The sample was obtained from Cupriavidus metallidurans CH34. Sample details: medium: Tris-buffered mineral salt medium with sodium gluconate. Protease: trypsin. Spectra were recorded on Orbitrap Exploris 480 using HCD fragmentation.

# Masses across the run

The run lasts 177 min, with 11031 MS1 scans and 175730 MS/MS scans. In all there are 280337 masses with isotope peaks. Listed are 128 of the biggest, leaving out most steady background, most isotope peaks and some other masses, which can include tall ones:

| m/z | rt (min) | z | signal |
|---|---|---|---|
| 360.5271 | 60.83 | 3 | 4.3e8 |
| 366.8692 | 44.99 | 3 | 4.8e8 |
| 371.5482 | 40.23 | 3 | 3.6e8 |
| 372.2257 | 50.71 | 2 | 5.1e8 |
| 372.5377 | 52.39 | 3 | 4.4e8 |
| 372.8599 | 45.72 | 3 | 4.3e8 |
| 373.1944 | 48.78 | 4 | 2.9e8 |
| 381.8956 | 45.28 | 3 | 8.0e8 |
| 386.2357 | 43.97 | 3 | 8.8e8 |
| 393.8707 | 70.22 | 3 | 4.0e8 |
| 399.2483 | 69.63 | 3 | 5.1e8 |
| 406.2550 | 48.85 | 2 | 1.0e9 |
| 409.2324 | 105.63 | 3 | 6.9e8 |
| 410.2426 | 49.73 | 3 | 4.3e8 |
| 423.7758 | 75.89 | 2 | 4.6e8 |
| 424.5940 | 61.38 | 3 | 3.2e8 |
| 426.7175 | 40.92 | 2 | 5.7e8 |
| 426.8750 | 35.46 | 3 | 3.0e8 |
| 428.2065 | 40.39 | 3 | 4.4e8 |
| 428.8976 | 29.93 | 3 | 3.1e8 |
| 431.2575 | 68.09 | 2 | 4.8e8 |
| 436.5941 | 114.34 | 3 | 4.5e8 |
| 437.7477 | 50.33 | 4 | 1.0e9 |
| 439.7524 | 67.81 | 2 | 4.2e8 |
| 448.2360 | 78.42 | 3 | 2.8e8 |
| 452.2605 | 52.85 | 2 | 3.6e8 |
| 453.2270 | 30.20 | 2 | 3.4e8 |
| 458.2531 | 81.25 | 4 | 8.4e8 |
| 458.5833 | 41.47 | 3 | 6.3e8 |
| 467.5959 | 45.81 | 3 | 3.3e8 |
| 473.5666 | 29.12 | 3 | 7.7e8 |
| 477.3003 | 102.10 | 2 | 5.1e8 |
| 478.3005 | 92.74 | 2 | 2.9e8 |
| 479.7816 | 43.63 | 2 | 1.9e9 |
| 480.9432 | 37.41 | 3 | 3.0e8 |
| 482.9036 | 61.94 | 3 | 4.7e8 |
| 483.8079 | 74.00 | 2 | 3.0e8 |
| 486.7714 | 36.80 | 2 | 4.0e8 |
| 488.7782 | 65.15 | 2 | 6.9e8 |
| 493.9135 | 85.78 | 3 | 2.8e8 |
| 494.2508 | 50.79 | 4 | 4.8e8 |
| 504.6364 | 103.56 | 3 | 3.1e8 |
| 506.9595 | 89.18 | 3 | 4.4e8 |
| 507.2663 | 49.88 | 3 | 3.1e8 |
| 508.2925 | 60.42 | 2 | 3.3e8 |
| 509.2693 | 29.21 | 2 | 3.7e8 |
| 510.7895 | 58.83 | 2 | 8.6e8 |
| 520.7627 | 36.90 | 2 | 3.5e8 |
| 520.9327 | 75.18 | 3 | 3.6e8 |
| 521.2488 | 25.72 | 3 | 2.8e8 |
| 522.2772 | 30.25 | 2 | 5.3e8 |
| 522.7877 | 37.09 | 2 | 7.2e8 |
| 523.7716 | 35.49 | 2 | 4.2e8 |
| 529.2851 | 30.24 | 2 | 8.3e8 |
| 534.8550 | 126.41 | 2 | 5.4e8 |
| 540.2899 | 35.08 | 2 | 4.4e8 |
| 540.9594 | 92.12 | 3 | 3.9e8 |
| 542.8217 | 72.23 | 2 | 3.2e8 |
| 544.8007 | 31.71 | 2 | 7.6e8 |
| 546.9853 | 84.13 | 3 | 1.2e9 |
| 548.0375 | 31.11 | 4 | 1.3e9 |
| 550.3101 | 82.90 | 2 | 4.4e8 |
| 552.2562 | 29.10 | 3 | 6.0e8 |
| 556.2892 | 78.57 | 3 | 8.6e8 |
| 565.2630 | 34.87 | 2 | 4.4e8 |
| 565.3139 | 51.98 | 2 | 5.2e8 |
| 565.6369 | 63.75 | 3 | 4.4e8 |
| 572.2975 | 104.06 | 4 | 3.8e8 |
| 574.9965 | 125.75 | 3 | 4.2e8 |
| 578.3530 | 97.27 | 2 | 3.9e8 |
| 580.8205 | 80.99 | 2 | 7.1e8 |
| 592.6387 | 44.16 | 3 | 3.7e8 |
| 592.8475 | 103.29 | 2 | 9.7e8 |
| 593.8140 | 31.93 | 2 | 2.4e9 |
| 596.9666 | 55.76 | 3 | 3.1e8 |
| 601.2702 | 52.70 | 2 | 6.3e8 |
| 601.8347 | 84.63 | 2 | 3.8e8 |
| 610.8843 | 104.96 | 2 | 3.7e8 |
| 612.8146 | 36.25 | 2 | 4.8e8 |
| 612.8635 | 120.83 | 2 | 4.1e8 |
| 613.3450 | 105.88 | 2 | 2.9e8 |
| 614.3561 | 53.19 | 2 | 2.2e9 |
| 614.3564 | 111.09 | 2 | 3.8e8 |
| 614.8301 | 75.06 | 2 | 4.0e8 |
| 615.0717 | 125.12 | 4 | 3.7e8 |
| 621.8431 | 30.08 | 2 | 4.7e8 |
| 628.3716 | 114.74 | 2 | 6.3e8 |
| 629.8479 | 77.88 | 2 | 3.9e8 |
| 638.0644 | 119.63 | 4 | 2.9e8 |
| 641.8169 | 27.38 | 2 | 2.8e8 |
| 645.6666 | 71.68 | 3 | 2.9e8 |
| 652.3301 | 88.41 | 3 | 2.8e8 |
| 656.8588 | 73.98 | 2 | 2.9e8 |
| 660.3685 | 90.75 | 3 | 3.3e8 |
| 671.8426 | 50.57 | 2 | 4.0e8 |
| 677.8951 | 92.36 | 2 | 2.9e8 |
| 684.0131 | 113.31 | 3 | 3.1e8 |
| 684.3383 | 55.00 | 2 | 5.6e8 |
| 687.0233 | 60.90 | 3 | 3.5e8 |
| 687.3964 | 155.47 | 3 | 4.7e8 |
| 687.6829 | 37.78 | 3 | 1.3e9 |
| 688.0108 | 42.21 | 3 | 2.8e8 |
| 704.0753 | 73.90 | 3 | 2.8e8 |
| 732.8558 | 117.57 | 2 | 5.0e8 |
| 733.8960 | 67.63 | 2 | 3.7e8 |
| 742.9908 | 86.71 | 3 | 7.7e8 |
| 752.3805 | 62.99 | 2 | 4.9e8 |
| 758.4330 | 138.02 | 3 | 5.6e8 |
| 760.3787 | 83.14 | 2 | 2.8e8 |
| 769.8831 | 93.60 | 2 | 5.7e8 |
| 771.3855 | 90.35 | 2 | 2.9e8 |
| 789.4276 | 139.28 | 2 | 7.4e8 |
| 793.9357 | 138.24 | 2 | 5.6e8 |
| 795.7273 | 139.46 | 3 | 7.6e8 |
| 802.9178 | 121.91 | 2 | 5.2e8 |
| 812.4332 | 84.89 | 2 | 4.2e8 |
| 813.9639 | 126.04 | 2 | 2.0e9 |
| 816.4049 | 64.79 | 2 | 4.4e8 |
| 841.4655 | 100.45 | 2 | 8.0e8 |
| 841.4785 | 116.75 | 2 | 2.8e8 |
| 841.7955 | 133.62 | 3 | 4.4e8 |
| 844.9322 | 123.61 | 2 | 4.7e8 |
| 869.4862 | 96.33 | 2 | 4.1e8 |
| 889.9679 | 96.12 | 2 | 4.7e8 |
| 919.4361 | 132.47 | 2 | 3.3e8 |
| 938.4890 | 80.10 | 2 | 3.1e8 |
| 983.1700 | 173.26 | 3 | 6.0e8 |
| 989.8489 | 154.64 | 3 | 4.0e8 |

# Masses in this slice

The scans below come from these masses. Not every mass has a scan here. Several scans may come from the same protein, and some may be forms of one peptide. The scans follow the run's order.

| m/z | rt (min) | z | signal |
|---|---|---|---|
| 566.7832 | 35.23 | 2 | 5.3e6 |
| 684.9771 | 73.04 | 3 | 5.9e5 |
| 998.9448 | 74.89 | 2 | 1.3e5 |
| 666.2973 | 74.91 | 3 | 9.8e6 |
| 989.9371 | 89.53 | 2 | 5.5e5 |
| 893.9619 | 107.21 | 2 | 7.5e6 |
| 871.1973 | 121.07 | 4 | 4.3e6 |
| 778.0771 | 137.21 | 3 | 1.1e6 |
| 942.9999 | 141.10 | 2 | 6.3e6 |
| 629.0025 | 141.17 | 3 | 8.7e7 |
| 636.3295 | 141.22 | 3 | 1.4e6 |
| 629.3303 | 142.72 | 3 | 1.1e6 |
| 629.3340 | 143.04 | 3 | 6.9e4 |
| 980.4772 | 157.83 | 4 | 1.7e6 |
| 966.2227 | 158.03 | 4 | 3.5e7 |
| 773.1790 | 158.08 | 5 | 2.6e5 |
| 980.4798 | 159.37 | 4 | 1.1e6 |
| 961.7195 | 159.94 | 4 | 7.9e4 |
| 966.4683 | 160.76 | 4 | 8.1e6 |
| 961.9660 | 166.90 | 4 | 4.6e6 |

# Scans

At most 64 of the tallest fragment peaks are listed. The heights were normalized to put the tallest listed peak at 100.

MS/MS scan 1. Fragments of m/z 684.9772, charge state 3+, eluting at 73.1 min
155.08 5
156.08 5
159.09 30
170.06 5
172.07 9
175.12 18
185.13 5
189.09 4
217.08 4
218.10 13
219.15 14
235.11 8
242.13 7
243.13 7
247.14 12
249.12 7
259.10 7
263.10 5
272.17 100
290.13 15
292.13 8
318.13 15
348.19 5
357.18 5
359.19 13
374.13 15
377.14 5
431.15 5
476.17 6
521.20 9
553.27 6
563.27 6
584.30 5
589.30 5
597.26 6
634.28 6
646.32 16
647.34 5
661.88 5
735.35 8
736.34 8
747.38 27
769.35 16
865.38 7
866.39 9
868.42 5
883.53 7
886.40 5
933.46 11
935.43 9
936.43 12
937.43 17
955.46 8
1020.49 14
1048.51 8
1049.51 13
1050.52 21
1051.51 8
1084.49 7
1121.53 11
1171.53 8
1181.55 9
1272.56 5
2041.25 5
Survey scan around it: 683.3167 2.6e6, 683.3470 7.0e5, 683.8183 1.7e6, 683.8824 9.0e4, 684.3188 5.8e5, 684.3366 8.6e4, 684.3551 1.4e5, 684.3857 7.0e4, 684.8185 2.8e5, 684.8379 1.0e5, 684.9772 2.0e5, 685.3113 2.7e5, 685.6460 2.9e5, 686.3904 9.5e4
Peptide call: (+57.02)-SNDFLFTSESVSEGHPDK - 0.70
From: S-adenosylmethionine synthase (metK, Q1LS34), if the peptide is right
Interpreted peaks: {"259.10": "b2+", "359.19": "y3+", "374.13": "b3+", "521.20": "b4+", "553.27": "y5+", "634.28": "b5+", "769.35": "y7+", "865.38": "b7-NH3+", "868.42": "y8+", "937.43": "y9-H2O+", "955.46": "y9+", "1084.49": "y10+", "1171.53": "y11+", "1272.56": "y12+"}

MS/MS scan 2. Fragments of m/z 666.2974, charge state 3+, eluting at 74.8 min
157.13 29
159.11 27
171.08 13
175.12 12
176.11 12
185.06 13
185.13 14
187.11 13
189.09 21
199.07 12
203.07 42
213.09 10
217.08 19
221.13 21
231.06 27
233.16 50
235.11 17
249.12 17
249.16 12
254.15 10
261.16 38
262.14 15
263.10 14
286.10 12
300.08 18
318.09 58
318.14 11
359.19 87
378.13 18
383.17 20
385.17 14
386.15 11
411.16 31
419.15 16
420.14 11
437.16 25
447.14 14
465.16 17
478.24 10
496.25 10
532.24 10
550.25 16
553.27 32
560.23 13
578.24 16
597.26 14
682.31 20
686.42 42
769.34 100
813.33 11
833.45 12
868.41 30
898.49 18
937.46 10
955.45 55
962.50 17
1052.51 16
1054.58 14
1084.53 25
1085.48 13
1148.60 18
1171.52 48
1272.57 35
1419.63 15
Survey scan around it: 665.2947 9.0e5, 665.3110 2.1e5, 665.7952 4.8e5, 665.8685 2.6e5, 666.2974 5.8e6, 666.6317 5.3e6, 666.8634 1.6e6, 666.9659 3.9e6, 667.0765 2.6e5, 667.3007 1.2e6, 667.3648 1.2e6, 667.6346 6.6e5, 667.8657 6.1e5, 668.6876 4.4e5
Peptide call: SN(+0.98)DFLFTSESVSEGHPDK - 0.98
From: S-adenosylmethionine synthase (metK, Q1LS34)
Interpreted peaks: {"159.11": "int. SV-CO", "171.08": "int. TS-H2O", "185.06": "b2-H2O+", "187.11": "int. SV", "189.09": "int. TS", "199.07": "int. SE-H2O", "203.07": "b2+", "213.09": "int. PD", "217.08": "int. SE", "221.13": "int. FT-CO", "231.06": "int. N(+0.98)D", "233.16": "int. FL-CO", "235.11": "int. DF-CO", "249.12": "int. FT", "261.16": "int. FL", "262.14": "y2+", "263.10": "int. DF", "300.08": "b3-H2O+", "318.09": "b3+", "359.19": "y3+", "378.13": "int. N(+0.98)DF", "385.17": "y7++", "411.16": "int. SEGH", "437.16": "a4+", "447.14": "b4-H2O+", "465.16": "b4+", "478.24": "y4-H2O+", "496.25": "y4+", "550.25": "a5+", "553.27": "y5+", "560.23": "b5-H2O+", "578.24": "b5+", "682.31": "y6+", "769.34": "y7+", "868.41": "y8+", "955.45": "y9+", "1171.52": "y11+", "1272.57": "y12+", "1419.63": "y13+"}

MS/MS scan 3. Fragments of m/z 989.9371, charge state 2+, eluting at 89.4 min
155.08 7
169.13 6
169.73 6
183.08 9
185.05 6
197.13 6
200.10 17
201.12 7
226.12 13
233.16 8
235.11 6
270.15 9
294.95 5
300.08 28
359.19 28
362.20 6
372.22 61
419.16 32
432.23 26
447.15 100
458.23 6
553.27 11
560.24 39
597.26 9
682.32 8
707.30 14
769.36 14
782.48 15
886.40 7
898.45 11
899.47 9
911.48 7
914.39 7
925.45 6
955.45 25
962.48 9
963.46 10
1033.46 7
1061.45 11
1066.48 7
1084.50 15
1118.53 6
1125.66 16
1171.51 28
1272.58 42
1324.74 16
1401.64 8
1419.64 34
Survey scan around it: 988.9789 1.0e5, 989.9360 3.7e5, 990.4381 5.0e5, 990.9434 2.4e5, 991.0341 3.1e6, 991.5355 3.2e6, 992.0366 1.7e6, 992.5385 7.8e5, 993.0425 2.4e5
Compared with scan 2, the neutral mass is about 18.01 Da lighter. The peaks in common include that scan's y3+, y5+, y6+, y7+, y9+, y11+, y12+ and y13+. Moved by the same mass: that scan's b2+ to 185.05, b3+ to 300.08, b4+ to 447.15, b5+ to 560.24.
Peptide call: SN(-17.03)DFLFTSESVSEGHPDK - 0.75
From: S-adenosylmethionine synthase (metK, Q1LS34), if the peptide is right
Interpreted peaks: {"185.05": "b2+", "300.08": "b3+", "359.19": "y3+", "419.16": "a4+", "447.15": "b4+", "553.27": "y5+", "560.24": "b5+", "682.32": "y6+", "707.30": "b6+", "769.36": "y7+", "955.45": "y9+", "1066.48": "y10-H2O+", "1084.50": "y10+", "1171.51": "y11+", "1272.58": "y12+", "1401.64": "y13-H2O+", "1419.64": "y13+"}

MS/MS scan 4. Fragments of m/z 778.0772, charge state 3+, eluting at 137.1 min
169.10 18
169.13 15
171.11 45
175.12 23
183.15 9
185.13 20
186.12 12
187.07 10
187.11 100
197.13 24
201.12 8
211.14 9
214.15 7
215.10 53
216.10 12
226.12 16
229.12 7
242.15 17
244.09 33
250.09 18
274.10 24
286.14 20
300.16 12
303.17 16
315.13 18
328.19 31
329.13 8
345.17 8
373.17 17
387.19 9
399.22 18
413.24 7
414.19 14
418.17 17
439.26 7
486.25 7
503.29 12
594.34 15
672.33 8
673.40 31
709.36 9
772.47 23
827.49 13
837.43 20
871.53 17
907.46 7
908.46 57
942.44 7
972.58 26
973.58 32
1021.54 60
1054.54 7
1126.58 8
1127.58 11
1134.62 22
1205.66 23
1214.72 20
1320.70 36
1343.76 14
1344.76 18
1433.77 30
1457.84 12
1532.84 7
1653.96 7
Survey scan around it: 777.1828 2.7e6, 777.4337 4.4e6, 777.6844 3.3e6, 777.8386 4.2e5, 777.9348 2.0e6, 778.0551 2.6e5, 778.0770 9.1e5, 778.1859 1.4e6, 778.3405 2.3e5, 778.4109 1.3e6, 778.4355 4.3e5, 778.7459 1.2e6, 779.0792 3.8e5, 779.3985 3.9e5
Peptide call: VADQISDAVLDAILAQDK(+57.02)YAR - 0.70
From: S-adenosylmethionine synthase (metK, Q1LS34), if the peptide is right
Interpreted peaks: {"171.11": "b2+", "175.12": "y1+", "274.10": "int. SDA", "286.14": "b3+", "300.16": "int. LDA", "315.13": "int. ADQ", "328.19": "int. VLD", "373.17": "int. SDAV", "387.19": "int. ISDA", "399.22": "int. DAVL", "413.24": "int. LDAI", "414.19": "b4+", "594.34": "y4+", "709.36": "y5+", "837.43": "y6+", "908.46": "y7+", "1021.54": "y8+", "1134.62": "y9+", "1205.66": "y10+", "1320.70": "y11+", "1433.77": "y12+", "1532.84": "y13+"}

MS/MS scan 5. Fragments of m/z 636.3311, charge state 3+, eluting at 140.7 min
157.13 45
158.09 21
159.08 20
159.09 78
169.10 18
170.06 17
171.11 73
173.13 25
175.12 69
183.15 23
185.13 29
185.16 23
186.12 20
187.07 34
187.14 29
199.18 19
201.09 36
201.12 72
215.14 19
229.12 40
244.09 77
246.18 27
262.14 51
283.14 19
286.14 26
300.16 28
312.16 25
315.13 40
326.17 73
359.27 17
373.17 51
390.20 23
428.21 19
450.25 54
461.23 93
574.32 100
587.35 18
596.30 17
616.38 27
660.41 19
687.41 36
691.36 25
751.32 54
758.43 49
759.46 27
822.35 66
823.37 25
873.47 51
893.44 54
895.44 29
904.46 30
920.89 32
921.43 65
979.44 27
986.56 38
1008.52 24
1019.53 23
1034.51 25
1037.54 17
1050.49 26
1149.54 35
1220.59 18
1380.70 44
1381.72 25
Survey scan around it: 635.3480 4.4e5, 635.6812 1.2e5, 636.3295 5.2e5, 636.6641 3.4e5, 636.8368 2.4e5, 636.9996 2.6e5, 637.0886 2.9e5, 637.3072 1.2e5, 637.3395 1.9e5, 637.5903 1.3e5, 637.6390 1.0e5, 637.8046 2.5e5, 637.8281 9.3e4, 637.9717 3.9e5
Peptide call: VADQISDAVLDAILAQDK plus a sodium ion in place of a proton (+21.982 Da), site not determined - 0.90
From: S-adenosylmethionine synthase (metK, Q1LS34)
Interpreted peaks: {"157.13": "int. AI-CO", "159.08": "int. AD-CO", "171.11": "b2+", "173.13": "int. IS-CO", "185.13": "int. AI", "187.07": "int. AD", "201.12": "int. IS", "229.12": "int. LD", "244.09": "int. DQ", "262.14": "y2+", "286.14": "b3+", "300.16": "int. LDA", "315.13": "int. ADQ", "373.17": "y3-NH3+", "390.20": "y3+", "428.21": "int. ADQI", "461.23": "y4+", "574.32": "y5+", "596.30": "b6-H2O+", "687.41": "y6+", "751.32": "b7+", "758.43": "y7+", "822.35": "b8+", "873.47": "y8+", "893.44": "a9+", "895.44": "y17-H2O++", "904.46": "y17++", "921.43": "b9+", "986.56": "y9+", "1034.51": "b10+", "1149.54": "b11+", "1220.59": "b12+", "1380.70": "y13+"}

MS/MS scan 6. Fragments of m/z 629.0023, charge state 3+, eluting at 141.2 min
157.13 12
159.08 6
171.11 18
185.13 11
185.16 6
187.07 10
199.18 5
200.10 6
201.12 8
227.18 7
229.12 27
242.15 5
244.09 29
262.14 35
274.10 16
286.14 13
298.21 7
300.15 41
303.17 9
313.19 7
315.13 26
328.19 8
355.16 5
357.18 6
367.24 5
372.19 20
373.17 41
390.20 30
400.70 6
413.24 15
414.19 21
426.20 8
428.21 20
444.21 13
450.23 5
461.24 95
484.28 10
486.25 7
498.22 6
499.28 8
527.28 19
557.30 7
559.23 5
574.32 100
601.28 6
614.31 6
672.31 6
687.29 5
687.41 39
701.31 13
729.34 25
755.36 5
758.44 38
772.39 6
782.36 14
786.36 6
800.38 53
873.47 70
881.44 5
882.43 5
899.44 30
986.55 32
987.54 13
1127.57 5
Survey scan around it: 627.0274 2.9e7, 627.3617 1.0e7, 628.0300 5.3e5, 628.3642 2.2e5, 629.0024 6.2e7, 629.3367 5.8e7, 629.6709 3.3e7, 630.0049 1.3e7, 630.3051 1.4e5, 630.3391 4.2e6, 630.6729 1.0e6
Compared with scan 5, this peptide measures about 21.99 Da lighter. Recurring here: scan 5's y2+, y3+, y4+, y5+, y6+, y7+, y8+ and y9+. Moved by the same mass: scan 5's b7+ to 729.34, b8+ to 800.38, b9+ to 899.44.
Peptide call: VADQISDAVLDAILAQDK - 0.99
From: S-adenosylmethionine synthase (metK, Q1LS34)
Interpreted peaks: {"157.13": "int. AI-CO", "159.08": "int. AD-CO", "171.11": "b2+", "185.13": "int. AI", "187.07": "int. AD", "199.18": "int. IL-CO", "200.10": "int. AQ", "201.12": "int. IS", "227.18": "int. IL", "229.12": "int. LD", "242.15": "int. QI", "244.09": "int. DQ", "262.14": "y2+", "274.10": "int. SDA", "286.14": "b3+", "298.21": "int. AIL", "300.15": "int. LDA", "313.19": "int. LAQ", "315.13": "int. ADQ", "328.19": "int. VLD", "357.18": "int. DQI", "372.19": "y3-H2O+", "373.17": "y3-NH3+", "390.20": "y3+", "413.24": "int. LDAI", "414.19": "b4+", "428.21": "int. ADQI", "444.21": "y4-NH3+", "461.24": "y4+", "499.28": "a5+", "527.28": "b5+", "557.30": "y5-NH3+", "574.32": "y5+", "614.31": "b6+", "687.41": "y6+", "729.34": "b7+", "758.44": "y7+", "772.39": "a8+", "782.36": "b8-H2O+", "800.38": "b8+", "873.47": "y8+", "881.44": "b9-H2O+", "882.43": "b9-NH3+", "899.44": "b9+", "986.55": "y9+"}

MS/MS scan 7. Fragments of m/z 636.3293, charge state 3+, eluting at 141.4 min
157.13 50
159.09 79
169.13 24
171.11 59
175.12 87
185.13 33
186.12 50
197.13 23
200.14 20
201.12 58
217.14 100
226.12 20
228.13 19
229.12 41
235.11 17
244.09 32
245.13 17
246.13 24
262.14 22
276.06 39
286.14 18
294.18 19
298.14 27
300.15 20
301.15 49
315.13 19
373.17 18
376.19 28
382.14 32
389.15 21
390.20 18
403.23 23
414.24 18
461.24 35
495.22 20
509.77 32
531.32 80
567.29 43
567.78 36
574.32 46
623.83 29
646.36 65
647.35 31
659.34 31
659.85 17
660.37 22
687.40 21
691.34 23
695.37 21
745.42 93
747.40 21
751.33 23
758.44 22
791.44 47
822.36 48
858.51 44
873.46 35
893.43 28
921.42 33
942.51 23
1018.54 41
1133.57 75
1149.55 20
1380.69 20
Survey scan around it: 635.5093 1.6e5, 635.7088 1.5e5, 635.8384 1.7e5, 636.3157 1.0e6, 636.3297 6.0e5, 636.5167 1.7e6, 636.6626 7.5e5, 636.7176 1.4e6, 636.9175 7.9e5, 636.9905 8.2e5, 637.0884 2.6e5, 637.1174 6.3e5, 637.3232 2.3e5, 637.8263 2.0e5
The same precursor as scan 5. The peaks in common include that scan's y2+, y3+, y4+, y5+, y6+, y7+, y8+ and y13+.
Peptide call: VADQISDAVLDAILAQDK with a sodium ion in place of a proton (+21.982 Da) (unlocalised) - 0.90
From: S-adenosylmethionine synthase (metK, Q1LS34)
Interpreted peaks: {"171.11": "b2+", "262.14": "y2+", "286.14": "b3+", "300.15": "int. LDA", "315.13": "int. ADQ", "373.17": "y3-NH3+", "390.20": "y3+", "461.24": "y4+", "574.32": "y5+", "647.35": "y12++", "687.40": "y6+", "747.40": "y14++", "751.33": "b7+", "758.44": "y7+", "822.36": "b8+", "873.46": "y8+", "893.43": "a9+", "921.42": "b9+", "1149.55": "b11+", "1380.69": "y13+"}

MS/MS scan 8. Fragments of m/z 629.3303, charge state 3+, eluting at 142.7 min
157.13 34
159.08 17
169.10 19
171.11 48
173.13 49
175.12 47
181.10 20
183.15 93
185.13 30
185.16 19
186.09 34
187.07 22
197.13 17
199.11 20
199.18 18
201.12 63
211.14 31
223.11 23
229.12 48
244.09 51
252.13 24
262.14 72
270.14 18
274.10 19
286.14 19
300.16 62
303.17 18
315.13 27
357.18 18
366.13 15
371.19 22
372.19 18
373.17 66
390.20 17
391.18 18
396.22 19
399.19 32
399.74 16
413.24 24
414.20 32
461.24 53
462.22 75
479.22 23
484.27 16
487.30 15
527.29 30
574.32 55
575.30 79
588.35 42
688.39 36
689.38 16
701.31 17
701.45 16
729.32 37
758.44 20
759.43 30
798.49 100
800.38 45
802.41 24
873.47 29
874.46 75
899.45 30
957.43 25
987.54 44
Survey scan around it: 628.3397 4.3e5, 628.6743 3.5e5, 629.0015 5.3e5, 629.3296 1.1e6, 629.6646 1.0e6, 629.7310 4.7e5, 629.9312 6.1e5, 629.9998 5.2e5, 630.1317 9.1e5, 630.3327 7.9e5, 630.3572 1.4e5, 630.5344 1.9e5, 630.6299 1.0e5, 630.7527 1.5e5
Relative to scan 6, the neutral mass is about 0.98 Da heavier. Shared peaks include scan 6's b2+, b3+, b4+, b5+, b8+, b9+ and y2+. Moved by the same mass: scan 6's y3+ to 391.18, y4+ to 462.22, y5+ to 575.30, y6+ to 688.39, y7+ to 759.43.
Peptide call: VADQISDAVLDAILAQ(+0.98)DK - 0.60
From: S-adenosylmethionine synthase (metK, Q1LS34), if the peptide is right
Interpreted peaks: {"171.11": "b2+", "262.14": "y2+", "274.10": "int. SDA", "286.14": "b3+", "300.16": "int. LDA", "315.13": "int. ADQ", "357.18": "int. DQI", "373.17": "y3-H2O+", "391.18": "y3+", "413.24": "int. LDAI", "414.20": "b4+", "462.22": "y4+", "527.29": "b5+", "575.30": "y5+", "688.39": "y6+", "759.43": "y7+", "800.38": "b8+", "874.46": "y8+", "899.45": "b9+", "987.54": "y9+"}

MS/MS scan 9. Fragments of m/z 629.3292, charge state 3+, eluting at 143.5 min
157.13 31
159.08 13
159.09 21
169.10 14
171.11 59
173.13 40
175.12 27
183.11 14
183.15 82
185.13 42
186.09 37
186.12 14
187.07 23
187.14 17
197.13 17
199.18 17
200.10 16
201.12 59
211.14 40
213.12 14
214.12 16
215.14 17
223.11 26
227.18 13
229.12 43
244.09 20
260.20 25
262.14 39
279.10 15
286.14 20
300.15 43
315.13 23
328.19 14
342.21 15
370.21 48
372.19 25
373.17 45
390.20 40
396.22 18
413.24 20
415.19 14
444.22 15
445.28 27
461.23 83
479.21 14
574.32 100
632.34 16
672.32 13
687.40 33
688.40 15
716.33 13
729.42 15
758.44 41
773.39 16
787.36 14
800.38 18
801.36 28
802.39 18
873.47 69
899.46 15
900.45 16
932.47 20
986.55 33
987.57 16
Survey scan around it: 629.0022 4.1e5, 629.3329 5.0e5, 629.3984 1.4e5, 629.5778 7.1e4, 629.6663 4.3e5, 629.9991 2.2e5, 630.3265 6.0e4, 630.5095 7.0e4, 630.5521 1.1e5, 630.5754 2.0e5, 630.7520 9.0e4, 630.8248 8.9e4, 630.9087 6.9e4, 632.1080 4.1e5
Against scan 6, the neutral mass is about 0.98 Da heavier. Shared peaks include scan 6's y2+, y3+, y4+, y5+, y6+, y7+, y8+ and y9+. Moved by the same mass: scan 6's b8+ to 801.36.
Peptide call: VADQ(+0.98)ISDAVLDAILAQDK - 0.95
From: S-adenosylmethionine synthase (metK, Q1LS34)
Interpreted peaks: {"171.11": "b2+", "262.14": "y2+", "286.14": "b3+", "300.15": "int. LDA", "315.13": "int. AQD", "328.19": "int. VLD", "372.19": "y3-H2O+", "373.17": "y3-NH3+", "390.20": "y3+", "413.24": "int. LDAI", "415.19": "b4+", "461.23": "y4+", "574.32": "y5+", "687.40": "y6+", "758.44": "y7+", "801.36": "b8+", "873.47": "y8+", "986.55": "y9+"}

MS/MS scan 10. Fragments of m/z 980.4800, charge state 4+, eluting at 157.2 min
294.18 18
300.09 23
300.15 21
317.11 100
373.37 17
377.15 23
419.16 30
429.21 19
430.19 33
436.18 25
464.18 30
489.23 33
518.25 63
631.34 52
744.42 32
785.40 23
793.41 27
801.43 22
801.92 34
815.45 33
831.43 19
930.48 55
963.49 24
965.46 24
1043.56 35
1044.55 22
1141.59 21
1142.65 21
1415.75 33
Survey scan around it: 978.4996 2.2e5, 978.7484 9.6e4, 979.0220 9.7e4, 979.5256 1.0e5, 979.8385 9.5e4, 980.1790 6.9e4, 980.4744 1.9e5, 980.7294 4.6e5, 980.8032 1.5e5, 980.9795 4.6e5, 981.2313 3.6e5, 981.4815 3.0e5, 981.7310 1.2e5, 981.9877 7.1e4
Peptide call: SNDFLFTSESVSEGHPDKVADQISDAVLDAILAQDK(+57.02) - 0.25; alternatively SNDFLFTSESVSEGHPDKVADQISDAVLDAILAQD(+57.02)K - 0.10
The peaks do not settle the modification site.
From: S-adenosylmethionine synthase (metK, Q1LS34), if the peptide is right
Interpreted peaks for the leading candidate: {"300.09": "b3-NH3+", "300.15": "int. LDA", "317.11": "b3+", "429.21": "y3-H2O+", "430.19": "y3-NH3+", "436.18": "a4+", "464.18": "b4+", "518.25": "y4+", "631.34": "y5+", "744.42": "y6+", "815.45": "y7+", "930.48": "y8+", "1043.56": "y9+", "1141.59": "y21++", "1142.65": "y10+", "1415.75": "y13+"}

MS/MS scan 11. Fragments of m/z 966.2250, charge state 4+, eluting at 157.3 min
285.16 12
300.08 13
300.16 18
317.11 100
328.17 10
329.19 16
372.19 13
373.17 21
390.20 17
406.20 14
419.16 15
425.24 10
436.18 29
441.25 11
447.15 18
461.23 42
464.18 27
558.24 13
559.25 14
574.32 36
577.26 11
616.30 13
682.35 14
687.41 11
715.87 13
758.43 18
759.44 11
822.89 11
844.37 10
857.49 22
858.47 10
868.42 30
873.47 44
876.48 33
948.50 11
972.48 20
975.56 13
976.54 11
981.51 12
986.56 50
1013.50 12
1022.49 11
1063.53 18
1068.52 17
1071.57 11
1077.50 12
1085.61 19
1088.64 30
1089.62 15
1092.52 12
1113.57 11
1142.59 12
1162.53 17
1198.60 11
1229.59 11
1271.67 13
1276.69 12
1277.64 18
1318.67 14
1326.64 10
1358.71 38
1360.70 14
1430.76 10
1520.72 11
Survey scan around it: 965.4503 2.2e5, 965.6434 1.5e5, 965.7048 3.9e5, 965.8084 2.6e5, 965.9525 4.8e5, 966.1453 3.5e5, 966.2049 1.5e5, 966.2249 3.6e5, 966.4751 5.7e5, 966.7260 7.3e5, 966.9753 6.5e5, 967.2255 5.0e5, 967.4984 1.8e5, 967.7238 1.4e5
Relative to scan 6, this peptide measures about 1976.89 Da heavier. The peaks in common include scan 6's y3+, y4+, y5+, y6+, y7+, y8+ and y9+.
Peptide call: SNDFLFTSESVSEGHPDKVADQISDAVLDAILAQDK - 0.90
From: S-adenosylmethionine synthase (metK, Q1LS34)
Interpreted peaks: {"300.08": "b3-NH3+", "300.16": "int. LDA", "317.11": "b3+", "372.19": "y3-H2O+", "373.17": "y3-NH3+", "390.20": "y3+", "436.18": "a4+", "447.15": "b4-NH3+", "461.23": "y4+", "464.18": "b4+", "559.25": "b5-H2O+", "574.32": "y5+", "577.26": "b5+", "687.41": "y6+", "758.43": "y7+", "873.47": "y8+", "986.56": "y9+", "1085.61": "y10+", "1271.67": "y12+", "1358.71": "y13+"}

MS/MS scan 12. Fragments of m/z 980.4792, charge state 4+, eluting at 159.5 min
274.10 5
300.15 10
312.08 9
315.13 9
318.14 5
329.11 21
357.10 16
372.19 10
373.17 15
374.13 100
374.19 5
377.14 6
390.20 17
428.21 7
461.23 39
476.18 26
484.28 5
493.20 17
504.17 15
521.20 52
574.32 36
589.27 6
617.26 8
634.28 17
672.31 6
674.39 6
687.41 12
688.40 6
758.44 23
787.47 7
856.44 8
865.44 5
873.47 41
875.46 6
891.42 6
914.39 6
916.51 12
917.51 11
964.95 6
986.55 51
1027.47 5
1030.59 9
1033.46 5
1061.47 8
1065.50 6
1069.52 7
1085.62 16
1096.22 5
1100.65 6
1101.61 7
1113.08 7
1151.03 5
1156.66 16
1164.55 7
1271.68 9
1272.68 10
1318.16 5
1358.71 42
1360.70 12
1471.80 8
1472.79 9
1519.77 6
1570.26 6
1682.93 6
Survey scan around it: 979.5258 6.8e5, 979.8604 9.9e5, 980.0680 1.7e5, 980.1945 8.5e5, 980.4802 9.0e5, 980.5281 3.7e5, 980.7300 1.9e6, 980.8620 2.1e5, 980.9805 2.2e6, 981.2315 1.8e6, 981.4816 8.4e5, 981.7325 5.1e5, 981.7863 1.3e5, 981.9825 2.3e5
Peptide call: (+57.02)-SNDFLFTSESVSEGHPDKVADQISDAVLDAILAQDK - 0.35
From: S-adenosylmethionine synthase (metK, Q1LS34), if the peptide is right
Interpreted peaks: {"274.10": "int. SEG", "300.15": "int. LDA", "315.13": "int. ADQ", "357.10": "b3-NH3+", "372.19": "y3-H2O+", "373.17": "y3-NH3+", "374.13": "b3+", "377.14": "int. NDF", "390.20": "y3+", "428.21": "int. ADQI", "461.23": "y4+", "493.20": "a4+", "504.17": "b4-NH3+", "521.20": "b4+", "574.32": "y5+", "617.26": "b5-NH3+", "634.28": "b5+", "687.41": "y6+", "758.44": "y7+", "856.44": "y8-NH3+", "873.47": "y8+", "986.55": "y9+", "1085.62": "y10+", "1113.08": "y21++", "1156.66": "y11+", "1271.68": "y12+", "1272.68": "y12+ isotope", "1318.16": "y25++", "1358.71": "y13+", "1471.80": "y14+"}

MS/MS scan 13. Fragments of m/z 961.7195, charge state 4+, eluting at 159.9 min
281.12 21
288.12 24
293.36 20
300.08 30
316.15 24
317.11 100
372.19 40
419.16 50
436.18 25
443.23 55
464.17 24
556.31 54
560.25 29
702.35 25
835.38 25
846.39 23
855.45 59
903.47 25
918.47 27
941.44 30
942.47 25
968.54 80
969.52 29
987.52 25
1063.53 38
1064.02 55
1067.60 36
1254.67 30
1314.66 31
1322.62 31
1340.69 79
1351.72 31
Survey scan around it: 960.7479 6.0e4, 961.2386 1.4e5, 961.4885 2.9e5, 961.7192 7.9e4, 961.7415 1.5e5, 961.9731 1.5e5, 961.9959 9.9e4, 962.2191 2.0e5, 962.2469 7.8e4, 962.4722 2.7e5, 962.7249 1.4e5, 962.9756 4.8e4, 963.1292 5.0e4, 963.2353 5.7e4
Peptide call: SNDFLFTSESVSEGHPDKVADQISDAVLDAILAQD(-18.01)K - 0.40
From: S-adenosylmethionine synthase (metK, Q1LS34), if the peptide is right
Interpreted peaks: {"300.08": "b3-NH3+", "316.15": "int. ESV", "317.11": "b3+", "372.19": "y3+", "436.18": "a4+", "443.23": "y4+", "464.17": "b4+", "556.31": "y5+", "560.25": "b5-NH3+", "835.38": "b23+++", "855.45": "y8+", "968.54": "y9+", "1067.60": "y10+", "1340.69": "y13+"}

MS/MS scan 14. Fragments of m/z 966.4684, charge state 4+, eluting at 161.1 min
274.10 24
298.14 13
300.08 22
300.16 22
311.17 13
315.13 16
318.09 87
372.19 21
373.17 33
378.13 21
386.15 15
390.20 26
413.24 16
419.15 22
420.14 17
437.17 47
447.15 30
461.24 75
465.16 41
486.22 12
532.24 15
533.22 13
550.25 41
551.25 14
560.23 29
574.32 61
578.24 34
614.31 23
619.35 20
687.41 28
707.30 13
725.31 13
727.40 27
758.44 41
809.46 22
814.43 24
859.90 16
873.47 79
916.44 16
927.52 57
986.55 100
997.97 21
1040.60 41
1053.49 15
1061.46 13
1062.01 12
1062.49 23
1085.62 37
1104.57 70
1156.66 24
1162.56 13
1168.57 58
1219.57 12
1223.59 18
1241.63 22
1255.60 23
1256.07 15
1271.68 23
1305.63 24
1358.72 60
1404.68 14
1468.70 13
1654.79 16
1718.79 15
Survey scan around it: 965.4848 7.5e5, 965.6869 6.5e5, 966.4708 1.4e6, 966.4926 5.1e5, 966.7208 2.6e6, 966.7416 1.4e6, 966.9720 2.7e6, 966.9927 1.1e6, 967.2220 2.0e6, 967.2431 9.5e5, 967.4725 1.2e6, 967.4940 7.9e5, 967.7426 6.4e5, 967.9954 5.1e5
Compared with scan 11, this peptide measures about 0.97 Da heavier. Recurring here: that scan's y5+, y6+, y7+, y8+, y9+, y10+, y12+ and y13+. Moved by the same mass: scan 11's b4+ to 465.16, b5+ to 578.24.
Peptide call: SN(+0.98)DFLFTSESVSEGHPDKVADQISDAVLDAILAQDK - 0.85
From: S-adenosylmethionine synthase (metK, Q1LS34)
Interpreted peaks: {"274.10": "int. SEG", "300.08": "b3-H2O+", "300.16": "int. LDA", "315.13": "int. ADQ", "318.09": "b3+", "372.19": "y3-H2O+", "373.17": "y3-NH3+", "378.13": "int. N(+0.98)DF", "390.20": "y3+", "413.24": "int. LDAI", "437.17": "a4+", "447.15": "b4-H2O+", "461.24": "y4+", "465.16": "b4+", "550.25": "a5+", "560.23": "b5-H2O+", "574.32": "y5+", "578.24": "b5+", "687.41": "y6+", "707.30": "b6-H2O+", "725.31": "b6+", "727.40": "y14-H2O++", "758.44": "y7+", "873.47": "y8+", "986.55": "y9+", "1085.62": "y10+", "1104.57": "y21-NH3++", "1156.66": "y11+", "1271.68": "y12+", "1358.72": "y13+"}

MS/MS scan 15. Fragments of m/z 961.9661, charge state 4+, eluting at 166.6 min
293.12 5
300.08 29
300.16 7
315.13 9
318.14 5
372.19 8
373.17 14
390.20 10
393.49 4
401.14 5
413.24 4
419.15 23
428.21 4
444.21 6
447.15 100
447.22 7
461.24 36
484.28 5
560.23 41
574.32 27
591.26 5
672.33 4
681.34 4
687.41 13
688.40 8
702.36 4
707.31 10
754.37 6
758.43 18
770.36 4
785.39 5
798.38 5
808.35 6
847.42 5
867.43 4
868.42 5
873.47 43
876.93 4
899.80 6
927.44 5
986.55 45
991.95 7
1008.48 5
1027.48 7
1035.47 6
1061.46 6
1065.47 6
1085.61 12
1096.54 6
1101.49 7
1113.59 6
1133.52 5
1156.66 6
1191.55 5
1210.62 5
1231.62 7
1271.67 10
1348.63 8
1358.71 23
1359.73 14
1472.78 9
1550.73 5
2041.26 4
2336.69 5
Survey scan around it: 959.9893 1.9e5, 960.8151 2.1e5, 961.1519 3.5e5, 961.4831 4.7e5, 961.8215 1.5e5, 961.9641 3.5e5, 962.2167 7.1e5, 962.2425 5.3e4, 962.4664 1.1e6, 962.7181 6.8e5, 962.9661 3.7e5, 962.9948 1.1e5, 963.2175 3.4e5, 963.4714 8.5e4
Peptide call: SN(-17.03)DFLFTSESVSEGHPDKVADQISDAVLDAILAQDK - 0.40
From: S-adenosylmethionine synthase (metK, Q1LS34), if the peptide is right
Interpreted peaks: {"300.08": "b3+", "300.16": "int. LDA", "315.13": "int. ADQ", "372.19": "y3-H2O+", "373.17": "y3-NH3+", "390.20": "y3+", "413.24": "int. LDAI", "419.15": "a4+", "428.21": "int. ADQI", "444.21": "y4-NH3+", "447.15": "b4+", "461.24": "y4+", "560.23": "b5+", "574.32": "y5+", "687.41": "y6+", "707.31": "b6+", "758.43": "y7+", "808.35": "b7+", "873.47": "y8+", "986.55": "y9+", "1085.61": "y10+", "1156.66": "y11+", "1271.67": "y12+", "1358.71": "y13+"}

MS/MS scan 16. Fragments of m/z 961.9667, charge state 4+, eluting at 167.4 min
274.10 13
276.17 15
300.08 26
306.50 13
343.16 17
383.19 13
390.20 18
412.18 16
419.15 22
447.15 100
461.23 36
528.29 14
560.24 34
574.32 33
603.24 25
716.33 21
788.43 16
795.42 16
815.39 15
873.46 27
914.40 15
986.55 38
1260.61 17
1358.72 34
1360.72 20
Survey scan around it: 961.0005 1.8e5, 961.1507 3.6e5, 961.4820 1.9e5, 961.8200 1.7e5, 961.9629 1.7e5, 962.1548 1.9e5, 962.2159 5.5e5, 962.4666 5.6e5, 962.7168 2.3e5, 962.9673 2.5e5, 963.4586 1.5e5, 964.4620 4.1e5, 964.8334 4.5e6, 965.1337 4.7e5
Peptide call: SN(-17.03)DFLFTSESVSEGHPDKVADQISDAVLDAILAQDK - 0.40
From: S-adenosylmethionine synthase (metK, Q1LS34), if the peptide is right
Interpreted peaks: {"274.10": "int. SEG", "300.08": "b3+", "390.20": "y3+", "419.15": "a4+", "447.15": "b4+", "461.23": "y4+", "560.24": "b5+", "574.32": "y5+", "873.46": "y8+", "986.55": "y9+", "1358.72": "y13+"}

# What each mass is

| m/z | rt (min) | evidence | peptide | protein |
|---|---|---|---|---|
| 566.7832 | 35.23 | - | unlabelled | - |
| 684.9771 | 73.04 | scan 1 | (+57.02)-SNDFLFTSESVSEGHPDK (uncertain) | metK, if the peptide is right |
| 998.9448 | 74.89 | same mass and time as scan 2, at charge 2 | SN(+0.98)DFLFTSESVSEGHPDK | metK |
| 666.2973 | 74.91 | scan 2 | SN(+0.98)DFLFTSESVSEGHPDK | metK |
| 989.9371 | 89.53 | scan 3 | SN(-17.03)DFLFTSESVSEGHPDK (uncertain) | metK, if the peptide is right |
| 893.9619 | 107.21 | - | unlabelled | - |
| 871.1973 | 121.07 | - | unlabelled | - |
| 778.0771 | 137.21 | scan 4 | VADQISDAVLDAILAQDK(+57.02)YAR (uncertain) | metK, if the peptide is right |
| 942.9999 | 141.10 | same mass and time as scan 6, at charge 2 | VADQISDAVLDAILAQDK | metK |
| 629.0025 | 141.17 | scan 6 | VADQISDAVLDAILAQDK | metK |
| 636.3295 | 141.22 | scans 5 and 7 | VADQISDAVLDAILAQDK + a sodium ion in place of a proton (+21.982 Da) (site open) | metK |
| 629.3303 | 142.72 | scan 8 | VADQISDAVLDAILAQ(+0.98)DK (uncertain) | metK, if the peptide is right |
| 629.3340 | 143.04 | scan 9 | VADQ(+0.98)ISDAVLDAILAQDK | metK |
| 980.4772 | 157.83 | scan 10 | SNDFLFTSESVSEGHPDKVADQISDAVLDAILAQDK(+57.02) (only a guess) | metK, if the peptide is right |
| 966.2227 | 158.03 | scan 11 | SNDFLFTSESVSEGHPDKVADQISDAVLDAILAQDK | metK |
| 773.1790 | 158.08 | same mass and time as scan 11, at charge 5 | SNDFLFTSESVSEGHPDKVADQISDAVLDAILAQDK | metK |
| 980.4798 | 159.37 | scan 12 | (+57.02)-SNDFLFTSESVSEGHPDKVADQISDAVLDAILAQDK (only a guess) | metK, if the peptide is right |
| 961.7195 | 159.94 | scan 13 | SNDFLFTSESVSEGHPDKVADQISDAVLDAILAQD(-18.01)K (only a guess) | metK, if the peptide is right |
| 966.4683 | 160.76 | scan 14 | SN(+0.98)DFLFTSESVSEGHPDKVADQISDAVLDAILAQDK | metK |
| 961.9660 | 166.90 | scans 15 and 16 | SN(-17.03)DFLFTSESVSEGHPDKVADQISDAVLDAILAQDK (only a guess) | metK, if the peptide is right |

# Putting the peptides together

- Scans 2, 5, 6, 7, 9, 11 and 14: 3 peptides of S-adenosylmethionine synthase (metK, Q1LS34). These scans cover residues 2-37 of its 387 residues. Scans 1, 3, 4, 8, 10, 12, 13, 15 and 16 may belong here too.